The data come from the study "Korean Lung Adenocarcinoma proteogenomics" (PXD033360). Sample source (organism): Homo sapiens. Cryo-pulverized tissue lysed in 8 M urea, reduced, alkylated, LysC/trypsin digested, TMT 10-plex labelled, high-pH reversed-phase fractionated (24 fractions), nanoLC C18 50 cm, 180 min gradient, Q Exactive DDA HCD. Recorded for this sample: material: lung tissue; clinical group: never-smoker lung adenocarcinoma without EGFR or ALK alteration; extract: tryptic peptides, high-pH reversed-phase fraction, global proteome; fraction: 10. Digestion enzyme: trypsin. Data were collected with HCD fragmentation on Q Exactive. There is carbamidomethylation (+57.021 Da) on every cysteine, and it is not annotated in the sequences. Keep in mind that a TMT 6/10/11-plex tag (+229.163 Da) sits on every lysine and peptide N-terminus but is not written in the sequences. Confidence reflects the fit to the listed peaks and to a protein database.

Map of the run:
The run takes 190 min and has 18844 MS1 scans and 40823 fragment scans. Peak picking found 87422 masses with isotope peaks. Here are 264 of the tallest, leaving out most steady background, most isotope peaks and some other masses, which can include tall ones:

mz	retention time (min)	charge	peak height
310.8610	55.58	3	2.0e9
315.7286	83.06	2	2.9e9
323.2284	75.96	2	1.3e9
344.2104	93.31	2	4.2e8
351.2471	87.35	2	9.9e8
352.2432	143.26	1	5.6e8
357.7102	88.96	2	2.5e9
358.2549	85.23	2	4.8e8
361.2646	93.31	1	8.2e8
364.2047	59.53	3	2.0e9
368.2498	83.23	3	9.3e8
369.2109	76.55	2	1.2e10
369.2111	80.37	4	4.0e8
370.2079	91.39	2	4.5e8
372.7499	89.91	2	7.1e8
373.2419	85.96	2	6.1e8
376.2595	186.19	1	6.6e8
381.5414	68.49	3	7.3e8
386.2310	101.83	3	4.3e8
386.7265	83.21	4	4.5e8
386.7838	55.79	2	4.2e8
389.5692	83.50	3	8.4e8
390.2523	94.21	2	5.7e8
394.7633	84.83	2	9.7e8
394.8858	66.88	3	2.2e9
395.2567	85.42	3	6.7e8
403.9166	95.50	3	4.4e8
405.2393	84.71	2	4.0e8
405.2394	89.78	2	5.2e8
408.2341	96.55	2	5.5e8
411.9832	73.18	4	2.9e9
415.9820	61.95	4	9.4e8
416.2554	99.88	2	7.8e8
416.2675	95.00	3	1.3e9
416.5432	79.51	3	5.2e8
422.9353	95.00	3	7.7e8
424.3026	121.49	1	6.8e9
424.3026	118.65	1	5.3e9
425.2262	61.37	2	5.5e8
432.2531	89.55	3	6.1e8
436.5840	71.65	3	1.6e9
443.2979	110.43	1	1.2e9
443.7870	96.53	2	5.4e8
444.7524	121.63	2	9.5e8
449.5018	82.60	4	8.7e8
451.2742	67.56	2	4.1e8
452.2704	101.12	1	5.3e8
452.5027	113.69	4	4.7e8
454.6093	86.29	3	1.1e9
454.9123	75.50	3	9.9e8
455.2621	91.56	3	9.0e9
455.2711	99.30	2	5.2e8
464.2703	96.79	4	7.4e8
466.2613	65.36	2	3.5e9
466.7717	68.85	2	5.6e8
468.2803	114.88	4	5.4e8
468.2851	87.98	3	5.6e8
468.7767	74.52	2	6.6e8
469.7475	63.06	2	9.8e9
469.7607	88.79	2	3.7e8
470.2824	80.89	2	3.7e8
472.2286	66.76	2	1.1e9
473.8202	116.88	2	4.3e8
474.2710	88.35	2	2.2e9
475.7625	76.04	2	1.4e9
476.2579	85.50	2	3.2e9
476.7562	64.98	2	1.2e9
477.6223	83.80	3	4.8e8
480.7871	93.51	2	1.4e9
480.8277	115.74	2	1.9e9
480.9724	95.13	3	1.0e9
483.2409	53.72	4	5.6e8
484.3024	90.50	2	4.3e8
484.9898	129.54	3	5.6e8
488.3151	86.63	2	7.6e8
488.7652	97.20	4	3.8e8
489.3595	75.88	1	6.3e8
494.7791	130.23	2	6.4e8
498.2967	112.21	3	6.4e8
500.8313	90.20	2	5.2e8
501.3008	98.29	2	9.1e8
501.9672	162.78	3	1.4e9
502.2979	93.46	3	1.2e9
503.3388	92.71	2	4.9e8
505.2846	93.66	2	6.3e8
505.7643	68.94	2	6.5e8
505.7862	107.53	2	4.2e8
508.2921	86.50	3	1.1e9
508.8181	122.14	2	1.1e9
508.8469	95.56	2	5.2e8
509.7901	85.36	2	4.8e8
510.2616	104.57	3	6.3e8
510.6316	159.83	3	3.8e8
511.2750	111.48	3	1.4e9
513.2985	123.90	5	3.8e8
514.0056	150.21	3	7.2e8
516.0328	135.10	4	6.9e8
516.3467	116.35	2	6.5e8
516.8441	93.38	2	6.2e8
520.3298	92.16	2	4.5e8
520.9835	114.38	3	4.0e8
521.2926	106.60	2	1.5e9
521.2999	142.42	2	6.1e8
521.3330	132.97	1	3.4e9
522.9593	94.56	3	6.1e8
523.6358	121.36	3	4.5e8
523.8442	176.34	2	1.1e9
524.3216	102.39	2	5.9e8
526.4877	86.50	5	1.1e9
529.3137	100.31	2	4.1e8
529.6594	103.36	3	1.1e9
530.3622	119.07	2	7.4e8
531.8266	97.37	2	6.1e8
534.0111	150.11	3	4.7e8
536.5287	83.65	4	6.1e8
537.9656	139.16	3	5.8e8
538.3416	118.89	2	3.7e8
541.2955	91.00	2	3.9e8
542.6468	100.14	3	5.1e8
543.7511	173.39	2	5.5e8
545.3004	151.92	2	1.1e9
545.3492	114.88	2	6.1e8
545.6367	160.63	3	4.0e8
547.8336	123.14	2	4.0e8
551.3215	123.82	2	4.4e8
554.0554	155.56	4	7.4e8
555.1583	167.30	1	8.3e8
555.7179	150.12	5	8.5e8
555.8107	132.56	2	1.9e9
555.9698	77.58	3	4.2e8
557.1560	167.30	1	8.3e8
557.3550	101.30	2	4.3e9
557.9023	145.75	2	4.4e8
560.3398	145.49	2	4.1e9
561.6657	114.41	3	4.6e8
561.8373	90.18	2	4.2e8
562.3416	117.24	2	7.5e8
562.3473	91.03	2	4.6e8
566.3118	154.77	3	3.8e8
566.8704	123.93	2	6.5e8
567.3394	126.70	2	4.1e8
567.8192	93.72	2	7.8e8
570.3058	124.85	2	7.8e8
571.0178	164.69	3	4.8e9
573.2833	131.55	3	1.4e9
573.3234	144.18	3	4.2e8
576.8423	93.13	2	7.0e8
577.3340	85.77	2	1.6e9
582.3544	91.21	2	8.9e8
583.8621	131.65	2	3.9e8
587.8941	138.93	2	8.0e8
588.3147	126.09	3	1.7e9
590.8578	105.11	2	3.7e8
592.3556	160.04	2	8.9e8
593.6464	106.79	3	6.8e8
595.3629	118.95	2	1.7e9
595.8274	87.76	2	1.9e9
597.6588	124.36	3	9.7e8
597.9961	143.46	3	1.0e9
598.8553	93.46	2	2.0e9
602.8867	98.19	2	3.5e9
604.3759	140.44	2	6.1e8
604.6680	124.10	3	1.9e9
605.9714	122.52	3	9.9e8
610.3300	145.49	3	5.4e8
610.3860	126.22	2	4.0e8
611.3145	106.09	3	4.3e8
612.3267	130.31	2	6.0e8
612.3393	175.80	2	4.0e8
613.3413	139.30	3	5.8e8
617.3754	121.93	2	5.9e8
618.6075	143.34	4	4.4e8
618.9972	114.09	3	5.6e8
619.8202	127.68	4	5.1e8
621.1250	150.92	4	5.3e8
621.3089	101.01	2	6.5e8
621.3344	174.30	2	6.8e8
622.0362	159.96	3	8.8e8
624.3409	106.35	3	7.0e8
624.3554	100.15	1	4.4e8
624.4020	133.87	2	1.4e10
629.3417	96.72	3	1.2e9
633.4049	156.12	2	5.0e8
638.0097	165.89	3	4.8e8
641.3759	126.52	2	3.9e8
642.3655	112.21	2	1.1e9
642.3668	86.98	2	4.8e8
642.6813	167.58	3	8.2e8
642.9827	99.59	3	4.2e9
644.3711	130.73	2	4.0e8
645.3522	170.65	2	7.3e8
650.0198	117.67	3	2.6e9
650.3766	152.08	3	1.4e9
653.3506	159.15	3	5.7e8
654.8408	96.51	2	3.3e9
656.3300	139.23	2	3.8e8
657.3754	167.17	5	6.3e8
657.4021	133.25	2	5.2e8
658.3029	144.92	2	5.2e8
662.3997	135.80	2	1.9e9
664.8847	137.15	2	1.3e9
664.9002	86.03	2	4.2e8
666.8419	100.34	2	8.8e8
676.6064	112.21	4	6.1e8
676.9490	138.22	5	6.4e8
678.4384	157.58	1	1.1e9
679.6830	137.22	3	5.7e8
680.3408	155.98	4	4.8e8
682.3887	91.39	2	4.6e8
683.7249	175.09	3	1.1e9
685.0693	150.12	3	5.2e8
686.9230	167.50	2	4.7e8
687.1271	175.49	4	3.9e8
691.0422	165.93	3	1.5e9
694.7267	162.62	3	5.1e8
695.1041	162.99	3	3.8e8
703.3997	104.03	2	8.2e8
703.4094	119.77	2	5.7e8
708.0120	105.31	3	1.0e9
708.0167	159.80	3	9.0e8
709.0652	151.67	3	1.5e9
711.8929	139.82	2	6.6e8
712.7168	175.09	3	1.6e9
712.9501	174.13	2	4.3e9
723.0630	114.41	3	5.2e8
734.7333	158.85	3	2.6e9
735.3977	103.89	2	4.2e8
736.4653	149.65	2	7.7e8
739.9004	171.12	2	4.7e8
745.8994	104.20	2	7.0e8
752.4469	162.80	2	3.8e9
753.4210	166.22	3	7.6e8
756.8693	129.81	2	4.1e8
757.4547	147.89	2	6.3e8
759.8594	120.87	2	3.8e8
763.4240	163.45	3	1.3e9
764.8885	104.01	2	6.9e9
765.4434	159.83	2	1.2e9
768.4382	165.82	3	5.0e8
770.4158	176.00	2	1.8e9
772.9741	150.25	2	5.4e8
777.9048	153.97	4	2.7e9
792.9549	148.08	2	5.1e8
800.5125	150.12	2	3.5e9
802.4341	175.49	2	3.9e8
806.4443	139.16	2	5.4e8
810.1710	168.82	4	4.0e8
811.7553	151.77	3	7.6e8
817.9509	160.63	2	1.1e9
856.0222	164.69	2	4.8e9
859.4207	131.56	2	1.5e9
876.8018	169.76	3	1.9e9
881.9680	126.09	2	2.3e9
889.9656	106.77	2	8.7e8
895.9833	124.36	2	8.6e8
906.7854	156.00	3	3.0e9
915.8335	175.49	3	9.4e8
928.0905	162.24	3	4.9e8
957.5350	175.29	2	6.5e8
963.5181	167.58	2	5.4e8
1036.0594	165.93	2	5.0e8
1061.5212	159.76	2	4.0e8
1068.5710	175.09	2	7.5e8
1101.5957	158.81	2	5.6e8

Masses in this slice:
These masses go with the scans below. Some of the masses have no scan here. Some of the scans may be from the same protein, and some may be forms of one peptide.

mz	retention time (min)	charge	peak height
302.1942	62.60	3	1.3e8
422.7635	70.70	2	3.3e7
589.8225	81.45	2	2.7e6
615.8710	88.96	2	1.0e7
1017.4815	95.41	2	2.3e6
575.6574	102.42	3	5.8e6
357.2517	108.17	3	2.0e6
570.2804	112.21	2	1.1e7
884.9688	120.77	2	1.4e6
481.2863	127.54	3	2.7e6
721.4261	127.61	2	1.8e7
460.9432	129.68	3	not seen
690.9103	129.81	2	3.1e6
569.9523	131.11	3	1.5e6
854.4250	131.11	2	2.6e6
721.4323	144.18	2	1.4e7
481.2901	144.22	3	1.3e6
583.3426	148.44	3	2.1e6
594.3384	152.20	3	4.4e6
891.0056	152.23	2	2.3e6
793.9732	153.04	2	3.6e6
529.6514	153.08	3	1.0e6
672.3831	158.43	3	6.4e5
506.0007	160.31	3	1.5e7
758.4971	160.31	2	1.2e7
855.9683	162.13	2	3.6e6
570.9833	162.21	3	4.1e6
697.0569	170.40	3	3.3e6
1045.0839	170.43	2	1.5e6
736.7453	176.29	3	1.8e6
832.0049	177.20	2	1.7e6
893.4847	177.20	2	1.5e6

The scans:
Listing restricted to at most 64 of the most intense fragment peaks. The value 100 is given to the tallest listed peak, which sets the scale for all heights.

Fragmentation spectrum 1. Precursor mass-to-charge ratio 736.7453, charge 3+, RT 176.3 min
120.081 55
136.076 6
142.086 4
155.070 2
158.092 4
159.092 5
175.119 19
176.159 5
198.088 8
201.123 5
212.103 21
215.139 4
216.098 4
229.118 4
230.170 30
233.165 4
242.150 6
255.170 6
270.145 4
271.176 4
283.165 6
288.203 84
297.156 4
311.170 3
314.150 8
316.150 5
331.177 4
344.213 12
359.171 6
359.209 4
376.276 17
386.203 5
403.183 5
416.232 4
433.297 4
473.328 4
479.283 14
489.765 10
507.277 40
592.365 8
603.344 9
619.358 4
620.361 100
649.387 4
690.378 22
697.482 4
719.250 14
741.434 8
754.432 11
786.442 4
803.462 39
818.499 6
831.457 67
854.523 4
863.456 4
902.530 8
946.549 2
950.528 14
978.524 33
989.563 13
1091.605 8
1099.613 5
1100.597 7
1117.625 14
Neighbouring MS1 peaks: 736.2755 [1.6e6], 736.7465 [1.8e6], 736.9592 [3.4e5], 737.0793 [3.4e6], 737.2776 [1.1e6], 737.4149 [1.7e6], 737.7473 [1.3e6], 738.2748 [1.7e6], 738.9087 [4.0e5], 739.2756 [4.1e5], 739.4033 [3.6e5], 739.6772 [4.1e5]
Best candidate: NYLPNFIQSVLSSIDLR
ID confidence: 99%
Close rivals: none found
Protein: Phosphoglucomutase-like protein 5 (PGM5, Q15124)
Assignments: y1 at 175.119; y2 at 288.203; y5 at 603.344; y6 at 690.378; y7 at 803.462; y8 at 902.530; y9 at 989.563; y10 at 1117.625; b1 at 344.213; b2 at 507.277; b3 at 620.361; b5 at 831.457; b6 at 978.524; b7 at 1091.605; y1-NH3 at 158.092; y2-NH3 at 271.176; y3-NH3 at 386.203; y7-NH3 at 786.442; y10-H2O at 1099.613; y10-NH3 at 1100.597; a2 at 479.283; a3 at 592.365; a6 at 950.528; QS-H2O internal at 198.088; LS internal at 201.123; PN internal at 212.103; QS internal at 216.098; ID internal at 229.118; IQ internal at 242.150; SID internal at 316.150; PNF internal at 359.171; SSID internal at 403.183; imm. F at 120.081; imm. Y at 136.076; cleaved tag at 230.170

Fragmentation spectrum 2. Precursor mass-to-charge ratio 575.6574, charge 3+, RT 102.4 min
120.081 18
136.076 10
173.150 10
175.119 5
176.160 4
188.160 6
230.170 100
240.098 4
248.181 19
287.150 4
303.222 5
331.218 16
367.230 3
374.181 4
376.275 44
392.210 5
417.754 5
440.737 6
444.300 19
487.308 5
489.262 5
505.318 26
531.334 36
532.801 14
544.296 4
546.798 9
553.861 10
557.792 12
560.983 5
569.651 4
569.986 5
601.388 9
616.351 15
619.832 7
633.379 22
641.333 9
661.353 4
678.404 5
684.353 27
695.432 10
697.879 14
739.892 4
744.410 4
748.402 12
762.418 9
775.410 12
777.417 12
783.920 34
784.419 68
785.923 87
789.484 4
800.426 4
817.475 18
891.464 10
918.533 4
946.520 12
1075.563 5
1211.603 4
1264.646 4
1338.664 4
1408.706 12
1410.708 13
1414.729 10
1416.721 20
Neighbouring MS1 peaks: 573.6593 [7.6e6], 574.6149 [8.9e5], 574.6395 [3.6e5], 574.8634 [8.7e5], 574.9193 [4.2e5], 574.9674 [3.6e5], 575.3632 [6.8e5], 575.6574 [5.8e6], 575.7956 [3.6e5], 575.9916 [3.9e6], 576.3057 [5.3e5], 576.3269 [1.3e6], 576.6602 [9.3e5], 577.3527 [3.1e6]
Best candidate: TISFREEQEK
ID confidence: 99%
Close rivals: none found
Protein: Protein RRP5 homolog (PDCD11, Q14690)
Assignments: y1 at 376.275; y2 at 505.318; y3 at 633.379; y4 at 762.418; y5 at 891.464; y8 2+ at 641.333; y9 2+ at 697.879; b1 at 331.218; b2 at 444.300; b3 at 531.334; b4 at 678.404; b5 2+ at 417.754; b7 2+ at 546.798; y2-H2O at 487.308; y3-NH3 at 616.351; y4-H2O at 744.410; y8-NH3 at 1264.646; b5-NH3 at 817.475; b6-NH3 at 946.520; b7-NH3 at 1075.563; a1 at 303.222; p-H2O 3+ at 569.651; p-NH3 3+ at 569.986; imm. F at 120.081; cleaved tag at 230.170

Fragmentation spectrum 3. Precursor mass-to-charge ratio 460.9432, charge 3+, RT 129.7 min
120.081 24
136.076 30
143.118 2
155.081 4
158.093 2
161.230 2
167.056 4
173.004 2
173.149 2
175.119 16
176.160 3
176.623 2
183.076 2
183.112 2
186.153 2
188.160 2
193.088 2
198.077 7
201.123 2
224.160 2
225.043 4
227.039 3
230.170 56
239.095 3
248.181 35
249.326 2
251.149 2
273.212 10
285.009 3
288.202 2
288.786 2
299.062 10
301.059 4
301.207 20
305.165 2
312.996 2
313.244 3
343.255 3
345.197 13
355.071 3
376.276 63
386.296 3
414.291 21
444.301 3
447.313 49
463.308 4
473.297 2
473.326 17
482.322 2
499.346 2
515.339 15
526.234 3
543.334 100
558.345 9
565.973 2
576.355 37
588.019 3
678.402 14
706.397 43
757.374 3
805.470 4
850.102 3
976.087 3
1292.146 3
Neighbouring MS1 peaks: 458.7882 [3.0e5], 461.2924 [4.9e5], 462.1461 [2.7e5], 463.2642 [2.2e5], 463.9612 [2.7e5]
Best candidate: ALEYVEAK
ID confidence: 99%
Close rivals: none found
Protein: Protein RRP5 homolog (PDCD11, Q14690)
Assignments: y1 at 376.276; y2 at 447.313; y2 2+ at 224.160; y3 at 576.355; b1 at 301.207; b2 at 414.291; b3 at 543.334; b4 at 706.397; b5 at 805.470; y3-H2O at 558.345; a1 at 273.212; a2 at 386.296; a3 at 515.339; a4 at 678.402; imm. Y at 136.076; cleaved tag at 230.170

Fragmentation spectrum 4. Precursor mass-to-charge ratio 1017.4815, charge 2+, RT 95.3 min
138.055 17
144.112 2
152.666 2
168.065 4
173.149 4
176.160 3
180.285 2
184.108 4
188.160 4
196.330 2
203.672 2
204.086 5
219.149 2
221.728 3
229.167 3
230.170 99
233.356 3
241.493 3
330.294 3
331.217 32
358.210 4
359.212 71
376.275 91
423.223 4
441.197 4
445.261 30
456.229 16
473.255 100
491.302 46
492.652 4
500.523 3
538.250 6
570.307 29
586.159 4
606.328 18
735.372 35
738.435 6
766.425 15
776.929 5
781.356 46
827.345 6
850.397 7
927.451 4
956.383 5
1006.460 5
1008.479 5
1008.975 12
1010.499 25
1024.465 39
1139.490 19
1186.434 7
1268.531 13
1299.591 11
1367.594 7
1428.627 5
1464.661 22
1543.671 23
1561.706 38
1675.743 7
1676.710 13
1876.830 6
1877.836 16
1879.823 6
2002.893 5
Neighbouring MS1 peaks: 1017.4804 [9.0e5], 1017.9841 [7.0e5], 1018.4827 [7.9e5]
Best candidate: ENPPVEDSSDEDDK
ID confidence: 99%
Close rivals: none found
Protein: Dolichyl-diphosphooligosaccharide--protein glycosyltransferase subunit STT3B (STT3B, Q8TCJ2)
Assignments: y1 at 376.275; y2 at 491.302; y3 at 606.328; y4 at 735.372; y5 at 850.397; y7 at 1024.465; y8 at 1139.490; y9 at 1268.531; y10 at 1367.594; y11 at 1464.661; y12 at 1561.706; y12 2+ at 781.356; y13 at 1675.743; b1 at 359.212; b2 at 473.255; b3 at 570.307; b5 at 766.425; b7 at 1010.499; b10 at 1299.591; b11 at 1428.627; b12 at 1543.671; y7-H2O at 1006.460; b2-NH3 at 456.229; a1 at 331.217; a2 at 445.261; a5 at 738.435; p-H2O 2+ at 1008.479; p-NH3 2+ at 1008.975; PPVE internal at 423.223; PVED internal at 441.197; PPVED internal at 538.250; cleaved tag at 230.170

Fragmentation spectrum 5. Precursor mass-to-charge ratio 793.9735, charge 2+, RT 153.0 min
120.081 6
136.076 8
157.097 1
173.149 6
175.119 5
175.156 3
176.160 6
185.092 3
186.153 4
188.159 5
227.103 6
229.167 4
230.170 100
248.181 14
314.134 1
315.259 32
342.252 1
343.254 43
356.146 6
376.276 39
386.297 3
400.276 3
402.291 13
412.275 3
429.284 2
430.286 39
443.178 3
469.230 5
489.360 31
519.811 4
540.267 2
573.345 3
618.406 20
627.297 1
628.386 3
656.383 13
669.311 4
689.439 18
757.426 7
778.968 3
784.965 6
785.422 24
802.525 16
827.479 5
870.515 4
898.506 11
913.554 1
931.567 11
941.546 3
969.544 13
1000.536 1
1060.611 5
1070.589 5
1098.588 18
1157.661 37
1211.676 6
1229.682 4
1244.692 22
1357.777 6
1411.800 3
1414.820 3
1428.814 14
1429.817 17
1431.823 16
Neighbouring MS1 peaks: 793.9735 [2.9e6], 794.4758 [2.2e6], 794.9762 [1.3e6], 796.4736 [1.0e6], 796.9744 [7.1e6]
Best candidate: LSPEELAELK
ID confidence: 99%
Close rivals: none found
Protein: tRNA (uracil-5-)-methyltransferase homolog A (TRMT2A, Q8IZ69)
Assignments: y1 at 376.276; y2 at 489.360; y3 at 618.406; y4 at 689.439; y5 at 802.525; y6 at 931.567; y7 at 1060.611; y8 at 1157.661; y9 at 1244.692; b1 at 343.254; b2 at 430.286; b4 at 656.383; b5 at 785.422; b6 at 898.506; b7 at 969.544; b8 at 1098.588; b9 at 1211.676; y6-H2O at 913.554; b2-H2O at 412.275; a1 at 315.259; a2 at 402.291; a4 at 628.386; a5 at 757.426; a6 at 870.515; a7 at 941.546; a8 at 1070.589; p-H2O 2+ at 784.965; SP-CO internal at 157.097; SP internal at 185.092; PE internal at 227.103; SPE internal at 314.134; PEE internal at 356.146; SPEE internal at 443.178; PEEL internal at 469.230; PEELA internal at 540.267; PEELAE internal at 669.311; cleaved tag at 230.170

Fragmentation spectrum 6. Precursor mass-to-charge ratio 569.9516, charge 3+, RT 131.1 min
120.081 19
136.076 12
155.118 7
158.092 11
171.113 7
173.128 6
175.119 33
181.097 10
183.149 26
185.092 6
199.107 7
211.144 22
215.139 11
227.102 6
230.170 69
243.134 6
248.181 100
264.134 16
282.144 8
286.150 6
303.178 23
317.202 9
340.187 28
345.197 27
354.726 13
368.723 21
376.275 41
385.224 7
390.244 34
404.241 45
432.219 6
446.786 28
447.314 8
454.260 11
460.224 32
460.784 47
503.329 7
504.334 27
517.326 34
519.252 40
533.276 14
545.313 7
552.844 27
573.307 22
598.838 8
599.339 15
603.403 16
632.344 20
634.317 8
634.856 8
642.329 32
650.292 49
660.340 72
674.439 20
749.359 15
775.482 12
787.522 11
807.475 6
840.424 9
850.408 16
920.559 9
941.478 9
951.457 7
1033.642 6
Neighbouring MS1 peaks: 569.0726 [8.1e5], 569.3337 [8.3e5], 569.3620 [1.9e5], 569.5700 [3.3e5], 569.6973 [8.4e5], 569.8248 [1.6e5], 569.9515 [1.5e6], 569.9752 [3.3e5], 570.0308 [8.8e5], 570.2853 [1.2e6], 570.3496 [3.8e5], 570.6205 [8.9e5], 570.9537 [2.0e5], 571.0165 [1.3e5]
Best candidate: N[Deamidated]DLSPTTVMSEGAR
ID confidence: 99%
Close rivals: none found
Protein: Flavin reductase (NADPH) (BLVRB, P30043)
Assignments: y1 at 175.119; y3 at 303.178; y4 at 432.219; y5 at 519.252; y6 at 650.292; y7 at 749.359; y8 at 850.408; y9 at 951.457; b1 at 345.197; b2 at 460.224; b3 at 573.307; b4 at 660.340; y1-NH3 at 158.092; y3-NH3 at 286.150; b4-H2O at 642.329; b6-H2O at 840.424; b7-H2O at 941.478; a1 at 317.202; a3 at 545.313; a4 at 632.344; cleaved tag at 230.170

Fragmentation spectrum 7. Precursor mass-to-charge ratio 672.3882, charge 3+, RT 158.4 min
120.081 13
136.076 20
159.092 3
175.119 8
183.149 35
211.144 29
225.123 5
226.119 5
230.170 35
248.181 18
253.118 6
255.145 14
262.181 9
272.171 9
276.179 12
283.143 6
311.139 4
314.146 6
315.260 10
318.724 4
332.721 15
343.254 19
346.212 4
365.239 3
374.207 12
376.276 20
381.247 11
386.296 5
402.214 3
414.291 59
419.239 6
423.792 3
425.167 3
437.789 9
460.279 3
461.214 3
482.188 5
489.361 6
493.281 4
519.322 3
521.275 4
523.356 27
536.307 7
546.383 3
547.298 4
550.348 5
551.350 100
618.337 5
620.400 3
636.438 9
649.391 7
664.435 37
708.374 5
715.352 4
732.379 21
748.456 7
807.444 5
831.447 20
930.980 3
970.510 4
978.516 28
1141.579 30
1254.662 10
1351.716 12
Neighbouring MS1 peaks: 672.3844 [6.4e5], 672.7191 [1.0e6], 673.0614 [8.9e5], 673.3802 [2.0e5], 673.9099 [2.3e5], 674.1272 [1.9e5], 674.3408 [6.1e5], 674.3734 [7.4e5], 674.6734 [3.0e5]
Best candidate: IAHIPLYFVNAQFPR
ID confidence: 99%
Close rivals: none found
Protein: Aladin (AAAS, Q9NRG9)
Assignments: y1 at 175.119; y2 at 272.171; y3 at 419.239; y4 at 547.298; y5 at 618.337; y6 at 732.379; y7 at 831.447; y8 at 978.516; y9 at 1141.579; y10 at 1254.662; y11 at 1351.716; b1 at 343.254; b2 at 414.291; b3 at 551.350; b3 2+ at 276.179; b4 at 664.435; b4 2+ at 332.721; b5 2+ at 381.247; b6 2+ at 437.789; b7 2+ at 519.322; y2-NH3 at 255.145; y3-NH3 at 402.214; y6-NH3 at 715.352; a1 at 315.260; a2 at 386.296; a3 at 523.356; a4 at 636.438; IP-CO internal at 183.149; IP internal at 211.144; YF-CO internal at 283.143; YF internal at 311.139; NAQ internal at 314.146; PLY internal at 374.207; NAQF internal at 461.214; PLYF internal at 521.275; imm. F at 120.081; imm. Y at 136.076; cleaved tag at 230.170

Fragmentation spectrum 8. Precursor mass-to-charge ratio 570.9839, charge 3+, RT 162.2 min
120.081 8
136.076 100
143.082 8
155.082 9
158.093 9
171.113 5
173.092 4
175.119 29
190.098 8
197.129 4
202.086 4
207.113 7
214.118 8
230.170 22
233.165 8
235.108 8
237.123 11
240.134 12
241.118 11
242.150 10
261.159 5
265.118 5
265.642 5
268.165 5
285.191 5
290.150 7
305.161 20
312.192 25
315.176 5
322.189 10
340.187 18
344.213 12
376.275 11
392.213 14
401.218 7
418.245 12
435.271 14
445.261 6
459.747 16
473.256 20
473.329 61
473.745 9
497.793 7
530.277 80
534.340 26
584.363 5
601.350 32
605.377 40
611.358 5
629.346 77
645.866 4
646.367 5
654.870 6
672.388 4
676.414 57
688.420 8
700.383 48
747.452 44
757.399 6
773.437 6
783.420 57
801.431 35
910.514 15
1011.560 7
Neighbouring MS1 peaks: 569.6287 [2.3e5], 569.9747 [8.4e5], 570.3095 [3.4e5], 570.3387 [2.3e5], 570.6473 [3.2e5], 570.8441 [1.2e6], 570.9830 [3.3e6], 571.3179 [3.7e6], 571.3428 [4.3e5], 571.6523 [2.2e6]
Best candidate: NEGVATYAAAVLFR
ID confidence: 99%
Close rivals: none found
Protein: Catenin beta-1 (CTNNB1, P35222)
Assignments: y1 at 175.119; y2 at 322.189; y3 at 435.271; y4 at 534.340; y5 at 605.377; y6 at 676.414; y7 at 747.452; y8 at 910.514; y9 at 1011.560; b1 at 344.213; b2 at 473.256; b3 at 530.277; b4 at 629.346; b5 at 700.383; b6 at 801.431; y1-NH3 at 158.093; y2-NH3 at 305.161; y3-NH3 at 418.245; b6-H2O at 783.420; a2 at 445.261; a4 at 601.350; a5 at 672.388; a6 at 773.437; AA internal at 143.082; AT-H2O internal at 155.082; VA internal at 171.113; AT internal at 173.092; YA-CO internal at 207.113; AAA internal at 214.118; LF-CO internal at 233.165; YA internal at 235.108; TY-CO internal at 237.123; AAV internal at 242.150; LF internal at 261.159; TY internal at 265.118; imm. F at 120.081; imm. Y at 136.076; cleaved tag at 230.170

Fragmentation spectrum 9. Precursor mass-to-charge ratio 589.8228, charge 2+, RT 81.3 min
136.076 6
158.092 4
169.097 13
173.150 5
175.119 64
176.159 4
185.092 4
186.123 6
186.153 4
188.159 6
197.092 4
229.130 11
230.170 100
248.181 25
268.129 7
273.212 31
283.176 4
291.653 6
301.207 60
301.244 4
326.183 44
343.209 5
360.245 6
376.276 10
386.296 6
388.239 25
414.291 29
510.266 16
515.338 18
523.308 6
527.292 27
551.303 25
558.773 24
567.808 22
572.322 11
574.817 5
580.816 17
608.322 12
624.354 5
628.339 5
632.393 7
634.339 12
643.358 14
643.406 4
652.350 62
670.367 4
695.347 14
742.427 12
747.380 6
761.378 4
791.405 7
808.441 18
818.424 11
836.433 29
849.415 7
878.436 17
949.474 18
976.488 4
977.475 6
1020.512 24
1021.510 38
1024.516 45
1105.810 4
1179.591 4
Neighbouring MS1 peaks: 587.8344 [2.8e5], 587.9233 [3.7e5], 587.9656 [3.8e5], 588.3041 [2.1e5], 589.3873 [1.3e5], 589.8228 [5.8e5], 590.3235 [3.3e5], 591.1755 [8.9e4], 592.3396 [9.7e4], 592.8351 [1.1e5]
Best candidate: ASYTPSPAR
ID confidence: 99%
Close rivals: none found
Protein: Splicing factor ESS-2 homolog (ESS2, Q96DF8)
Assignments: y1 at 175.119; y3 at 343.209; y5 at 527.292; y6 at 628.339; y7 at 791.405; y8 at 878.436; b1 at 301.207; b2 at 388.239; b3 at 551.303; b4 at 652.350; b6 at 836.433; y1-NH3 at 158.092; y2-NH3 at 229.130; y3-NH3 at 326.183; y5-NH3 at 510.266; b4-H2O at 634.339; b6-H2O at 818.424; a1 at 273.212; a2 at 360.245; a3 at 523.308; a4 at 624.354; a6 at 808.441; p-H2O 2+ at 580.816; PA internal at 169.097; PS internal at 185.092; imm. Y at 136.076; cleaved tag at 230.170

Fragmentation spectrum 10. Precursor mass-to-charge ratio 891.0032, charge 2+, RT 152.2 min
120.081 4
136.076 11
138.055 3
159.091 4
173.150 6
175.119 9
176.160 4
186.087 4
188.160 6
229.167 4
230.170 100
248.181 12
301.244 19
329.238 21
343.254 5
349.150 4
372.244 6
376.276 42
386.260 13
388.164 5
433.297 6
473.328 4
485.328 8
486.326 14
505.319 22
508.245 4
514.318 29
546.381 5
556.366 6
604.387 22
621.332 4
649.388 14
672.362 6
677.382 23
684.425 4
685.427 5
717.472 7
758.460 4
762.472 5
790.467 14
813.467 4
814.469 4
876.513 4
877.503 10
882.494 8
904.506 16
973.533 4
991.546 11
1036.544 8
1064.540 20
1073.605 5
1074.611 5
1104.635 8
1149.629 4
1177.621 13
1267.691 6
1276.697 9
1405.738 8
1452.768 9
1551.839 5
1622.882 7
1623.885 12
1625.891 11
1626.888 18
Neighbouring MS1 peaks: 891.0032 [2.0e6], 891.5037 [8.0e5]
Best candidate: VGQYLNCIVEK
ID confidence: 99%
Close rivals: none found
Protein: Protein RRP5 homolog (PDCD11, Q14690)
Assignments: y1 at 376.276; y2 at 505.319; y3 at 604.387; y4 at 717.472; y5 at 877.503; y6 at 991.546; y7 at 1104.635; y8 at 1267.691; y10 at 1452.768; b1 at 329.238; b2 at 386.260; b3 at 514.318; b4 at 677.382; b5 at 790.467; b6 at 904.506; b7 at 1064.540; b8 at 1177.621; b9 at 1276.697; b10 at 1405.738; y6-H2O at 973.533; a1 at 301.244; a3 at 486.326; a4 at 649.388; a5 at 762.472; a6 at 876.513; a7 at 1036.544; a8 at 1149.629; p-NH3 2+ at 882.494; GQ internal at 186.087; GQY internal at 349.150; LNC internal at 388.164; imm. Y at 136.076; cleaved tag at 230.170

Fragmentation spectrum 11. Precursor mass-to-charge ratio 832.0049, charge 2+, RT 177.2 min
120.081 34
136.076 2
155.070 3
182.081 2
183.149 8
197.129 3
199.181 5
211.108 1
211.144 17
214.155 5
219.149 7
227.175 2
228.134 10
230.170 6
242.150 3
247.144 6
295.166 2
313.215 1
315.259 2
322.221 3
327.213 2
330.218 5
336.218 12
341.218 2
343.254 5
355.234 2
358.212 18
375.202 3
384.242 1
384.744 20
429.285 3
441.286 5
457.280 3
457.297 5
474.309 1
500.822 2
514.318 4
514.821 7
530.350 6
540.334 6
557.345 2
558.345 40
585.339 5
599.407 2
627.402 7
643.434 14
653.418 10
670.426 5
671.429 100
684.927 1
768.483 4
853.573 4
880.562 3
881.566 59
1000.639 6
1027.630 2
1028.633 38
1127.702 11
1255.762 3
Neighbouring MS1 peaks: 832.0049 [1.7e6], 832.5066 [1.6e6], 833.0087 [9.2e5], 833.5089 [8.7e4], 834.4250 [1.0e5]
Best candidate: LNTIPLFVQLLY
ID confidence: 99%
Close rivals: none found
Protein: Catenin beta-1 (CTNNB1, P35222) (or a close relative)
Assignments: y1 at 182.081; y2 at 295.166; b1 at 343.254; b2 at 457.297; b3 at 558.345; b4 at 671.429; b5 at 768.483; b6 at 881.566; b7 at 1028.633; b8 at 1127.702; b9 at 1255.762; b3-H2O at 540.334; b4-H2O at 653.418; a1 at 315.259; a3 at 530.350; a4 at 643.434; a6 at 853.573; a7 at 1000.639; IP-CO internal at 183.149; LL-CO internal at 199.181; IP internal at 211.144; QL-CO internal at 214.155; FV-CO internal at 219.149; LL internal at 227.175; VQ internal at 228.134; QL internal at 242.150; FV internal at 247.144; VQL internal at 341.218; QLL internal at 355.234; PLF internal at 358.212; FVQ internal at 375.202; PLFV internal at 457.280; PLFVQ internal at 585.339; imm. F at 120.081; imm. Y at 136.076; cleaved tag at 230.170

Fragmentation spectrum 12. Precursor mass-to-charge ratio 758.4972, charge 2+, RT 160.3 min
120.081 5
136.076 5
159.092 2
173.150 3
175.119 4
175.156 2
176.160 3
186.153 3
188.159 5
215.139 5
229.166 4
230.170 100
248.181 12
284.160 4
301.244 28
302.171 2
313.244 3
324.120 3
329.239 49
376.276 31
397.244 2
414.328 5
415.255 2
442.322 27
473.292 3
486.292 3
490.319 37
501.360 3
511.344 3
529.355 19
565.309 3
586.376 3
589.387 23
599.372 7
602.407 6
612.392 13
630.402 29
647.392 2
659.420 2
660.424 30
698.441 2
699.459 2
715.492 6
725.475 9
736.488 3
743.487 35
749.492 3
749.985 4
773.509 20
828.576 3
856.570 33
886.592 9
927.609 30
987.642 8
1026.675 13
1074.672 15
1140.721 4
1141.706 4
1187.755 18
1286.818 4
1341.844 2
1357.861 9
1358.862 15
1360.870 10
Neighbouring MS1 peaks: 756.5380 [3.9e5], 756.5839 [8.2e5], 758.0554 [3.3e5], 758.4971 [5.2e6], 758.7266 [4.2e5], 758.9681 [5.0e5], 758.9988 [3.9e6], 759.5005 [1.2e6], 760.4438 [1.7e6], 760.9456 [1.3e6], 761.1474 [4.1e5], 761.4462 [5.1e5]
Best candidate: VLSTLLAVNK
ID confidence: 99%
Close rivals: none found
Protein: Rho guanine nucleotide exchange factor 6 (ARHGEF6, Q15052)
Assignments: y1 at 376.276; y2 at 490.319; y3 at 589.387; y4 at 660.424; y5 at 773.509; y6 at 886.592; y7 at 987.642; y8 at 1074.672; y9 at 1187.755; b1 at 329.239; b2 at 442.322; b3 at 529.355; b4 at 630.402; b5 at 743.487; b6 at 856.570; b7 at 927.609; b8 at 1026.675; b9 at 1140.721; y2-NH3 at 473.292; b3-H2O at 511.344; b4-H2O at 612.392; b5-H2O at 725.475; a1 at 301.244; a2 at 414.328; a3 at 501.360; a4 at 602.407; a5 at 715.492; a6 at 828.576; p-H2O 2+ at 749.492; p-NH3 2+ at 749.985; TL internal at 215.139; LST-H2O internal at 284.160; LST internal at 302.171; LSTL internal at 415.255; cleaved tag at 230.170

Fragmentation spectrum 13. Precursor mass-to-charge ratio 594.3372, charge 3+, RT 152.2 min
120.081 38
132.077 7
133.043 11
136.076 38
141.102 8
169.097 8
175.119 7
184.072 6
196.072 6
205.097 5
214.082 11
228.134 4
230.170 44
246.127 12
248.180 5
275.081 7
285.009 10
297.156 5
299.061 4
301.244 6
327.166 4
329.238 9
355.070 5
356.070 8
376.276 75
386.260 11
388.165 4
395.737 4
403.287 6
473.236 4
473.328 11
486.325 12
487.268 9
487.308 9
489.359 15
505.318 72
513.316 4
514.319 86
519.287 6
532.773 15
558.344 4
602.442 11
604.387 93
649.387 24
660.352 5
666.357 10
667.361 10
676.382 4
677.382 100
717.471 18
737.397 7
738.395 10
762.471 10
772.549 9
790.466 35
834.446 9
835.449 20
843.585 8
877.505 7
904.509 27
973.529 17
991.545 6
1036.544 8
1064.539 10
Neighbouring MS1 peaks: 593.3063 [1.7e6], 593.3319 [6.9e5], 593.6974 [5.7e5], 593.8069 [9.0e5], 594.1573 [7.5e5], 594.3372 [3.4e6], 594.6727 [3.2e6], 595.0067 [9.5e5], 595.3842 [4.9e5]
The same neutral mass as scan 10, at another charge and at about the same time. Shared peaks include that scan's b6, b7, y1, y2, y3, y4, y5 and y6.
Best candidate: VGQYLNCIVEK
ID confidence: 99%
Close rivals: none found
Protein: Protein RRP5 homolog (PDCD11, Q14690)
Assignments: y1 at 376.276; y2 at 505.318; y3 at 604.387; y4 at 717.471; y5 at 877.505; y6 at 991.545; b1 at 329.238; b2 at 386.260; b3 at 514.319; b4 at 677.382; b5 at 790.466; b6 at 904.509; b7 at 1064.539; y2-H2O at 487.308; y6-H2O at 973.529; y6-H2O 2+ at 487.268; b4-NH3 at 660.352; a1 at 301.244; a3 at 486.325; a4 at 649.387; a5 at 762.471; a7 at 1036.544; LN internal at 228.134; NC internal at 275.081; LNC internal at 388.165; imm. C(cam) at 133.043; imm. Y at 136.076; cleaved tag at 230.170

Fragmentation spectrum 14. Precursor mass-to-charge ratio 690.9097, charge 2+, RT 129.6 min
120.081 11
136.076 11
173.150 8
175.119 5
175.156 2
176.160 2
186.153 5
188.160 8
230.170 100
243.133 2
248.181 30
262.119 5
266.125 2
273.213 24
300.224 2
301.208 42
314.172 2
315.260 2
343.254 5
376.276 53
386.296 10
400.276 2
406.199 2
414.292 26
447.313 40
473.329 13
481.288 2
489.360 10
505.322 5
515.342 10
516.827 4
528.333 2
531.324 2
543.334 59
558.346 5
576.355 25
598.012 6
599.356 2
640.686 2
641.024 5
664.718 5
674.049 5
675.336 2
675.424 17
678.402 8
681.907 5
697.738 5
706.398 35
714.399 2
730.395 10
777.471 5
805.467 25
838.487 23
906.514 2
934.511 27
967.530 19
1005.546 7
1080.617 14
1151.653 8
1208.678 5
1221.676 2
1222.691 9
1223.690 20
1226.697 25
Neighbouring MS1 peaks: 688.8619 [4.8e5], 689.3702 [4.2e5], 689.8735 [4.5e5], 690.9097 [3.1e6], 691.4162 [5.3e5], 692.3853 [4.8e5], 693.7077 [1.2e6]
The same neutral mass as scan 3, in a different charge state and at about the same time. Shared peaks include that scan's b1, b2, b3, b4, b5, y1, y2 and y3.
Best candidate: ALEYVEAK
ID confidence: 99%
Close rivals: none found
Protein: Protein RRP5 homolog (PDCD11, Q14690)
Assignments: y1 at 376.276; y2 at 447.313; y3 at 576.355; y4 at 675.424; y5 at 838.487; y6 at 967.530; y7 at 1080.617; b1 at 301.208; b2 at 414.292; b3 at 543.334; b4 at 706.398; b5 at 805.467; b6 at 934.511; b7 at 1005.546; y3-H2O at 558.346; a1 at 273.213; a2 at 386.296; a3 at 515.342; a4 at 678.402; a5 at 777.471; a6 at 906.514; p-H2O 2+ at 681.907; LE internal at 243.133; LEY internal at 406.199; imm. Y at 136.076; cleaved tag at 230.170

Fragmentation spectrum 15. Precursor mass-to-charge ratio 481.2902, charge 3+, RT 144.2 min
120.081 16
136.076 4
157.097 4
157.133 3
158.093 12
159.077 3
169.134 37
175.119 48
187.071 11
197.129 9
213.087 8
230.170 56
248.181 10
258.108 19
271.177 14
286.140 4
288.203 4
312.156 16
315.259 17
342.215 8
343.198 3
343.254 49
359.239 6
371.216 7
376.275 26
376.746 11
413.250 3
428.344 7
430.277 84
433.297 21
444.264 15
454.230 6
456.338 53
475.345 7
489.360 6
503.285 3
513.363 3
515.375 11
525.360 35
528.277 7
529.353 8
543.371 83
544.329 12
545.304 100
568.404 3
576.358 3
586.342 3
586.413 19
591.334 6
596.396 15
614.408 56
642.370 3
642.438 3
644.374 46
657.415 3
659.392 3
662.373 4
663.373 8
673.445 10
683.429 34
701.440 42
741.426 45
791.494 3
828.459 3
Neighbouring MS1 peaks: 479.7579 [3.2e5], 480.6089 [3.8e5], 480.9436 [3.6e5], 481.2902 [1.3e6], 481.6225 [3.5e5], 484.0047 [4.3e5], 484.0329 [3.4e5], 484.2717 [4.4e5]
Best candidate: LLSASPVDAAIR
ID confidence: 99%
Close rivals: none found
Protein: Aladin (AAAS, Q9NRG9)
Assignments: y1 at 175.119; y2 at 288.203; y3 at 359.239; y4 at 430.277; y5 at 545.304; y6 at 644.374; y7 at 741.426; y7 2+ at 371.216; y8 at 828.459; b1 at 343.254; b2 at 456.338; b3 at 543.371; b4 at 614.408; b5 at 701.440; y1-NH3 at 158.093; y2-NH3 at 271.177; y3-NH3 at 342.215; y4-NH3 at 413.250; y5-NH3 at 528.277; b3-H2O at 525.360; b4-H2O at 596.396; b5-H2O at 683.429; a1 at 315.259; a2 at 428.344; a3 at 515.375; a4 at 586.413; a5 at 673.445; SA internal at 159.077; PV-CO internal at 169.134; DA internal at 187.071; PV internal at 197.129; DAA internal at 258.108; VDA internal at 286.140; PVD internal at 312.156; PVDAA internal at 454.230; cleaved tag at 230.170

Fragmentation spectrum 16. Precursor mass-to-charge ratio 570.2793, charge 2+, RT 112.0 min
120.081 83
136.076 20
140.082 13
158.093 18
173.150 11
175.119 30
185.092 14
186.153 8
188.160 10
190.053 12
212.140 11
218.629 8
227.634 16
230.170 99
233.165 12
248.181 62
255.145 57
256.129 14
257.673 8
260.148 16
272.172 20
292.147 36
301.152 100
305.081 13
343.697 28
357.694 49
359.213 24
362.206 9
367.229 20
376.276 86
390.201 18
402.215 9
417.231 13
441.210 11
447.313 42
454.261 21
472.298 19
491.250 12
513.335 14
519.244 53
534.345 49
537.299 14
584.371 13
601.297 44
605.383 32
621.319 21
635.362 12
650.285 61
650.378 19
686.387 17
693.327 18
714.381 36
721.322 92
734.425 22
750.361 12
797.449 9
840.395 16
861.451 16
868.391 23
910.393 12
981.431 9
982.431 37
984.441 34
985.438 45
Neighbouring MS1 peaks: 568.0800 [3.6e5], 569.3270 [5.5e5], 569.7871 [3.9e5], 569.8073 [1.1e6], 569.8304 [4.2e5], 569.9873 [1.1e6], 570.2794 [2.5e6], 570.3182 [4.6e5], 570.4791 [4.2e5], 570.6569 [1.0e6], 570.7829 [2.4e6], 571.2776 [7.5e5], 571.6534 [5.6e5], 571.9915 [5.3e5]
Best candidate: CEMAFPR
ID confidence: 99%
Close rivals: none found
Protein: Interleukin enhancer-binding factor 2 (ILF2, Q12905)
Assignments: y1 at 175.119; y2 at 272.172; y5 at 621.319; y6 at 750.361; b1 at 390.201; b2 at 519.244; b3 at 650.285; b4 at 721.322; b5 at 868.391; y1-NH3 at 158.093; y2-NH3 at 255.145; y3-NH3 at 402.215; a1 at 362.206; a2 at 491.250; a4 at 693.327; a5 at 840.395; imm. F at 120.081; cleaved tag at 230.170

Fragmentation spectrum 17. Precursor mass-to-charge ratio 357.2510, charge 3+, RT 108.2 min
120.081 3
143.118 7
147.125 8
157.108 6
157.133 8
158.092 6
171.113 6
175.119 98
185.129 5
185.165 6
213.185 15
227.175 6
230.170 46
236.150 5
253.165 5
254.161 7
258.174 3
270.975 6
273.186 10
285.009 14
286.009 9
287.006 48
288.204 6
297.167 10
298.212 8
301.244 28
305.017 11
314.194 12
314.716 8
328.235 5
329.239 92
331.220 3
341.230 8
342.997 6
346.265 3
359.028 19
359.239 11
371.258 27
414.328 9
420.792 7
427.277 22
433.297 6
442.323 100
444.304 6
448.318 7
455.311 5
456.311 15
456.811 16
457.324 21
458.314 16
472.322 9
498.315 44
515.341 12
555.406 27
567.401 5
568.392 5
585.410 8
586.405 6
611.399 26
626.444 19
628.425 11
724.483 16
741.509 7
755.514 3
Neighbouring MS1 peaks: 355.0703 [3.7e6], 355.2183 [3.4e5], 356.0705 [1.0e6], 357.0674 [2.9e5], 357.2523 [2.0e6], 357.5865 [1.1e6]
Best candidate: VILAIRR
ID confidence: 65%
Close rivals: VIIALRR (confidence 15%); VLLALRR (confidence 15%)
Protein: tRNA (uracil-5-)-methyltransferase homolog A (TRMT2A, Q8IZ69) (or a close relative)
Assignments (best match): y1 at 175.119; y2 at 331.220; y3 at 444.304; y4 at 515.341; y4 2+ at 258.174; y5 at 628.425; y5 2+ at 314.716; y6 at 741.509; y6 2+ at 371.258; b1 at 329.239; b2 at 442.323; b3 at 555.406; b4 at 626.444; b6 2+ at 448.318; y1-H2O at 157.108; y1-NH3 at 158.092; y2-NH3 at 314.194; y3-NH3 at 427.277; y4-NH3 at 498.315; y5-NH3 at 611.399; y6-NH3 at 724.483; a1 at 301.244; a2 at 414.328; LA-CO internal at 157.133; LA internal at 185.129; IL internal at 227.175; ILA internal at 298.212; AIR internal at 341.230; cleaved tag at 230.170

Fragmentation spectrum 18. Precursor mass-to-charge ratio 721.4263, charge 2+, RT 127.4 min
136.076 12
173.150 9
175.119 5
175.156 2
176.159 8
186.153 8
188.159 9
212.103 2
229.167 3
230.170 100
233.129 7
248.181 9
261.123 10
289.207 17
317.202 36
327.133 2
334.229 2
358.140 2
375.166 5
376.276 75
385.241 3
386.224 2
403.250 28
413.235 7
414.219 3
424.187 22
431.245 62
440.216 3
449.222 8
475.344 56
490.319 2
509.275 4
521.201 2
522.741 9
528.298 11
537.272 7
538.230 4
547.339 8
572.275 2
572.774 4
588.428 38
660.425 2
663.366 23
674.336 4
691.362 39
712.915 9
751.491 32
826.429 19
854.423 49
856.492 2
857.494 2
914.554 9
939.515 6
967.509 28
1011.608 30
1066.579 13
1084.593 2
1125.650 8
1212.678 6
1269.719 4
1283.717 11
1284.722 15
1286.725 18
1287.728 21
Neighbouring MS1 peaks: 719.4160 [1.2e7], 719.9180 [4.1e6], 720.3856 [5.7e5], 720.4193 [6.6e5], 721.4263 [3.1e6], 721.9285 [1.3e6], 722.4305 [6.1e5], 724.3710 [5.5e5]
Best candidate: SNPYYIVK
ID confidence: 99%
Close rivals: none found
Protein: Structural maintenance of chromosomes protein 3 (SMC3, Q9UQE7)
Assignments: y1 at 376.276; y2 at 475.344; y3 at 588.428; y4 at 751.491; y5 at 914.554; y6 at 1011.608; y7 at 1125.650; b1 at 317.202; b2 at 431.245; b3 at 528.298; b4 at 691.362; b5 at 854.423; b6 at 967.509; b7 at 1066.579; b2-H2O at 413.235; b2-NH3 at 414.219; b4-NH3 at 674.336; a1 at 289.207; a2 at 403.250; a4 at 663.366; a5 at 826.429; a6 at 939.515; p-NH3 2+ at 712.915; NP internal at 212.103; PY-CO internal at 233.129; PY internal at 261.123; YY internal at 327.133; NPY internal at 375.166; PYY internal at 424.187; YYI internal at 440.216; PYYI internal at 537.272; NPYY internal at 538.230; imm. Y at 136.076; cleaved tag at 230.170

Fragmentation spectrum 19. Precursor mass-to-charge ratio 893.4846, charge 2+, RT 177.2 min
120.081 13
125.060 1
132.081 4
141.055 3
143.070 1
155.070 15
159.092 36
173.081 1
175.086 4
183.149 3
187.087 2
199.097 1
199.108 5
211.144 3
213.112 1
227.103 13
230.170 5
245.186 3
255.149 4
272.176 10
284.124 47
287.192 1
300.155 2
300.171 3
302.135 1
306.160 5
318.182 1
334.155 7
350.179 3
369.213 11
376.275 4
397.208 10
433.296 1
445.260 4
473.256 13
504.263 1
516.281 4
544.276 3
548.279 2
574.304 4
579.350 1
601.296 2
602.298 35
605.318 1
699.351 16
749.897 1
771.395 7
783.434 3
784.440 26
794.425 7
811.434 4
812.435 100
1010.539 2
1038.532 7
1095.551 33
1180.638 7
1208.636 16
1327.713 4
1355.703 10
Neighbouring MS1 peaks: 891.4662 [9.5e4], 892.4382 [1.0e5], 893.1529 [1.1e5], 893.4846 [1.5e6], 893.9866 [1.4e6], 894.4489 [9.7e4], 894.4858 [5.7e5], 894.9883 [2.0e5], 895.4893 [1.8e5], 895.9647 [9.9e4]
Best candidate: GGEEPLPEGLFWLL
ID confidence: 99%
Close rivals: none found
Protein: Citrate synthase, mitochondrial (CS, O75390)
Assignments: y2 at 245.186; b1 at 287.192; b3 at 473.256; b4 at 602.298; b5 at 699.351; b6 at 812.435; b8 at 1038.532; b9 at 1095.551; b10 at 1208.636; b11 at 1355.703; b6-H2O at 794.425; a3 at 445.260; a4 at 574.304; a6 at 784.440; a8 at 1010.539; a10 at 1180.638; a11 at 1327.713; PL-CO internal at 183.149; EP-CO internal at 199.108; PL internal at 211.144; EP internal at 227.103; WL-CO internal at 272.176; PEG internal at 284.124; EGL internal at 300.155; WL internal at 300.171; FW-CO internal at 306.160; GLF internal at 318.182; FW internal at 334.155; LPEG internal at 397.208; GLFW internal at 504.263; PEGLF internal at 544.276; imm. F at 120.081; imm. W at 159.092; cleaved tag at 230.170

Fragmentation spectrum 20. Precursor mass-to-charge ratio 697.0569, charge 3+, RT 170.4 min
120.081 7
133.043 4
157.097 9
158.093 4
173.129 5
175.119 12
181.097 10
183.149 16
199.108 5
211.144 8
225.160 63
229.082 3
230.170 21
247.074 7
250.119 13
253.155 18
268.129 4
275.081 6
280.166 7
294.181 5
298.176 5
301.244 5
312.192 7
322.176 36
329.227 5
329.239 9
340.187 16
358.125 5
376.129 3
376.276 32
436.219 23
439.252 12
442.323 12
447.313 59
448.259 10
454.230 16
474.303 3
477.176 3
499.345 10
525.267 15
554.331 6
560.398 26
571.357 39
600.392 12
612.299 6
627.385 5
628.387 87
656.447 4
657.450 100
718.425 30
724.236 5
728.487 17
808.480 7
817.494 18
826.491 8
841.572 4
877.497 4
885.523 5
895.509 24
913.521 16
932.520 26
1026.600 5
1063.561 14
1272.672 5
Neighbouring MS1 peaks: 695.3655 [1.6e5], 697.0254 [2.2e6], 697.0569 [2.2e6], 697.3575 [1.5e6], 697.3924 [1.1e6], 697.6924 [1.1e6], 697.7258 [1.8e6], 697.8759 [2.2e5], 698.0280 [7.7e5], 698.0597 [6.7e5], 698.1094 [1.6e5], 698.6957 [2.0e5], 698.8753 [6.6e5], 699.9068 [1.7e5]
Best candidate: VIGEPTSLMDVFPTVVR
ID confidence: 99%
Close rivals: none found
Protein: Arylsulfatase L (ARSL, P51690)
Assignments: y1 at 175.119; y4 at 474.303; y5 at 571.357; y6 at 718.425; y7 at 817.494; y8 at 932.520; y9 at 1063.561; b1 at 329.239; b2 at 442.323; b3 at 499.345; b4 at 628.387; b6 at 826.491; b7 at 913.521; b8 at 1026.600; b10 at 1272.672; y1-NH3 at 158.093; y5-NH3 at 554.331; b6-H2O at 808.480; b7-H2O at 895.509; a1 at 301.244; a4 at 600.392; a7 at 885.523; PTV-H2O internal at 280.166; PTV internal at 298.176; imm. F at 120.081; cleaved tag at 230.170

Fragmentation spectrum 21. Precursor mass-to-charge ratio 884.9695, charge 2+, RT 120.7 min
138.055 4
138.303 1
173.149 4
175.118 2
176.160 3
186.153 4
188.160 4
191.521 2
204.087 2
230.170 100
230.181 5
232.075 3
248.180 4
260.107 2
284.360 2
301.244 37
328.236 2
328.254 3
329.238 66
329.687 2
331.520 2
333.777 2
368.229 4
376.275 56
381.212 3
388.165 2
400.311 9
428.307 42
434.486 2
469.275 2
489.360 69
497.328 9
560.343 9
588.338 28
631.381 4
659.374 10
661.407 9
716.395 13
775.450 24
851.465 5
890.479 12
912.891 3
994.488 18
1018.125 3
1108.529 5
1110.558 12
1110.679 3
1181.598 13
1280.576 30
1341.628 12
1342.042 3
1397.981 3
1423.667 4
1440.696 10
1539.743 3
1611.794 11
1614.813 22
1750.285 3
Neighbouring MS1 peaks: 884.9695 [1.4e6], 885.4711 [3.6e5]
Best candidate: VVCAGYDNGDIK
ID confidence: 99%
Close rivals: none found
Protein: Dynein axonemal assembly factor 10 (DNAAF10, Q96MX6)
Assignments: y1 at 376.275; y2 at 489.360; y4 at 661.407; y5 at 775.450; y6 at 890.479; y8 at 1110.558; y9 at 1181.598; y10 at 1341.628; y11 at 1440.696; b1 at 329.238; b2 at 428.307; b3 at 588.338; b4 at 659.374; b5 at 716.395; b7 at 994.488; b8 at 1108.529; b10 at 1280.576; y11-NH3 at 1423.667; a1 at 301.244; a2 at 400.311; a3 at 560.343; a4 at 631.381; CA internal at 232.075; VC internal at 260.107; VCAG internal at 388.165; cleaved tag at 230.170

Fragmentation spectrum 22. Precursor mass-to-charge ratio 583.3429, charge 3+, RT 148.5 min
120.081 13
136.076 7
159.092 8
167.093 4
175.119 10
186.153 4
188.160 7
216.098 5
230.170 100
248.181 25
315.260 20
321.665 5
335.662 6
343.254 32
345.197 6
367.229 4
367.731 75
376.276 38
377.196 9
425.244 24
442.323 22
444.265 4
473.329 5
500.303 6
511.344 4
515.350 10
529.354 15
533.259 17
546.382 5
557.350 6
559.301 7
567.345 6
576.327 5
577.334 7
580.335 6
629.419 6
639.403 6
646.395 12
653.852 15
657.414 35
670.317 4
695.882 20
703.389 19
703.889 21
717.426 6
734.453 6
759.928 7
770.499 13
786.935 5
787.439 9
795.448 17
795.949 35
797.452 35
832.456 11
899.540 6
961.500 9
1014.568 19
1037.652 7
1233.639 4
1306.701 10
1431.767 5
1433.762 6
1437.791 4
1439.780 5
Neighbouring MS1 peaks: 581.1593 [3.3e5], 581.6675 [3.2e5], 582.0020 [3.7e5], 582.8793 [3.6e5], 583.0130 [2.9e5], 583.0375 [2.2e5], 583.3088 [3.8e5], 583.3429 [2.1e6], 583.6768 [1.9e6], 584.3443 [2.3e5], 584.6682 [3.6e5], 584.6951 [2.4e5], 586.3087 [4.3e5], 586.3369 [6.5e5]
Best candidate: LVSQIEDAMRK
ID confidence: 99%
Close rivals: none found
Protein: Mediator of RNA polymerase II transcription subunit 15 (MED15, Q96RN5)
Assignments: y1 at 376.276; y4 at 734.453; y4 2+ at 367.731; y5 2+ at 425.244; y9 at 1306.701; y9 2+ at 653.852; y10 2+ at 703.389; b1 at 343.254; b2 at 442.323; b3 at 529.354; b4 at 657.414; b5 at 770.499; b6 at 899.540; b7 at 1014.568; y2-NH3 at 515.350; y3-NH3 at 646.395; y4-NH3 at 717.426; y5-NH3 at 832.456; y6-NH3 at 961.500; b3-H2O at 511.344; b4-H2O at 639.403; a1 at 315.260; a4 at 629.419; p-H2O 3+ at 577.334; SQ internal at 216.098; cleaved tag at 230.170; y10 2+ 13C at 703.889

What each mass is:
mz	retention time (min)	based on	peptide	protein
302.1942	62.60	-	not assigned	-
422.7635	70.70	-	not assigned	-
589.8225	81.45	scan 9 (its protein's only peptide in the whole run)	ASYTPSPAR	ESS2 (rests on one peptide)
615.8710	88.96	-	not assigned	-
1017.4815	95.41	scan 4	ENPPVEDSSDEDDK	STT3B
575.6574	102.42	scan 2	TISFREEQEK	PDCD11
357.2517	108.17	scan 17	VILAIRR (I or L uncertain)	TRMT2A (or a close relative)
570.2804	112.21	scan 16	CEMAFPR	ILF2
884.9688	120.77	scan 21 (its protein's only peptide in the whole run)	VVCAGYDNGDIK	DNAAF10 (rests on one peptide)
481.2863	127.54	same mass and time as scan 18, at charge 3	SNPYYIVK	SMC3
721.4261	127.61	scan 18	SNPYYIVK	SMC3
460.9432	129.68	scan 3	ALEYVEAK	PDCD11
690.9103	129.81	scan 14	ALEYVEAK	PDCD11
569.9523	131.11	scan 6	N[Deamidated]DLSPTTVMSEGAR	BLVRB
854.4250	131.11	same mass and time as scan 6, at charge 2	N[Deamidated]DLSPTTVMSEGAR	BLVRB
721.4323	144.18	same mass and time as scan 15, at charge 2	LLSASPVDAAIR	AAAS
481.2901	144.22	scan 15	LLSASPVDAAIR	AAAS
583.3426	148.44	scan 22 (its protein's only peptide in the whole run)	LVSQIEDAMRK	MED15 (rests on one peptide)
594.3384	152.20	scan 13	VGQYLNCIVEK	PDCD11
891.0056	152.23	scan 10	VGQYLNCIVEK	PDCD11
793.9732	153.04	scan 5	LSPEELAELK	TRMT2A
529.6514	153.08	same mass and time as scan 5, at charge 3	LSPEELAELK	TRMT2A
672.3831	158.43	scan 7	IAHIPLYFVNAQFPR	AAAS
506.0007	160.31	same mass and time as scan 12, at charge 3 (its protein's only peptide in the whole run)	VLSTLLAVNK	ARHGEF6 (rests on one peptide)
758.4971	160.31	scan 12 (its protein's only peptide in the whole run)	VLSTLLAVNK	ARHGEF6 (rests on one peptide)
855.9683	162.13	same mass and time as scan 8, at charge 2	NEGVATYAAAVLFR	CTNNB1
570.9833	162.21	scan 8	NEGVATYAAAVLFR	CTNNB1
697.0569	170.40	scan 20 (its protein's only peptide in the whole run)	VIGEPTSLMDVFPTVVR	ARSL (rests on one peptide)
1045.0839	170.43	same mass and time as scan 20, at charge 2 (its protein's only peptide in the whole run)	VIGEPTSLMDVFPTVVR	ARSL (rests on one peptide)
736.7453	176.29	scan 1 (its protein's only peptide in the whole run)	NYLPNFIQSVLSSIDLR	PGM5 (rests on one peptide)
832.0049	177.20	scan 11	LNTIPLFVQLLY	CTNNB1 (or a close relative)
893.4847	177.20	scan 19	GGEEPLPEGLFWLL	CS

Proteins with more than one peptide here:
- Scans 2, 3, 10, 13 and 14: 3 peptides of Protein RRP5 homolog (PDCD11, Q14690). These scans cover residues 235-245, 1648-1657 and 1858-1865 of its 1871 residues.
- Scans 5 and 17: 2 peptides of tRNA (uracil-5-)-methyltransferase homolog A (TRMT2A, Q8IZ69). These scans cover residues 337-346 and 520-526 of its 625 residues. 1 of the peptides could also come from a close relative.
- Scans 7 and 15: 2 peptides of Aladin (AAAS, Q9NRG9). These scans cover residues 259-270 and 479-493 of its 546 residues.
- Scans 8 and 11: 2 peptides of Catenin beta-1 (CTNNB1, P35222). These scans cover residues 593-604 and 648-661 of its 781 residues. 1 of the peptides could also come from a close relative.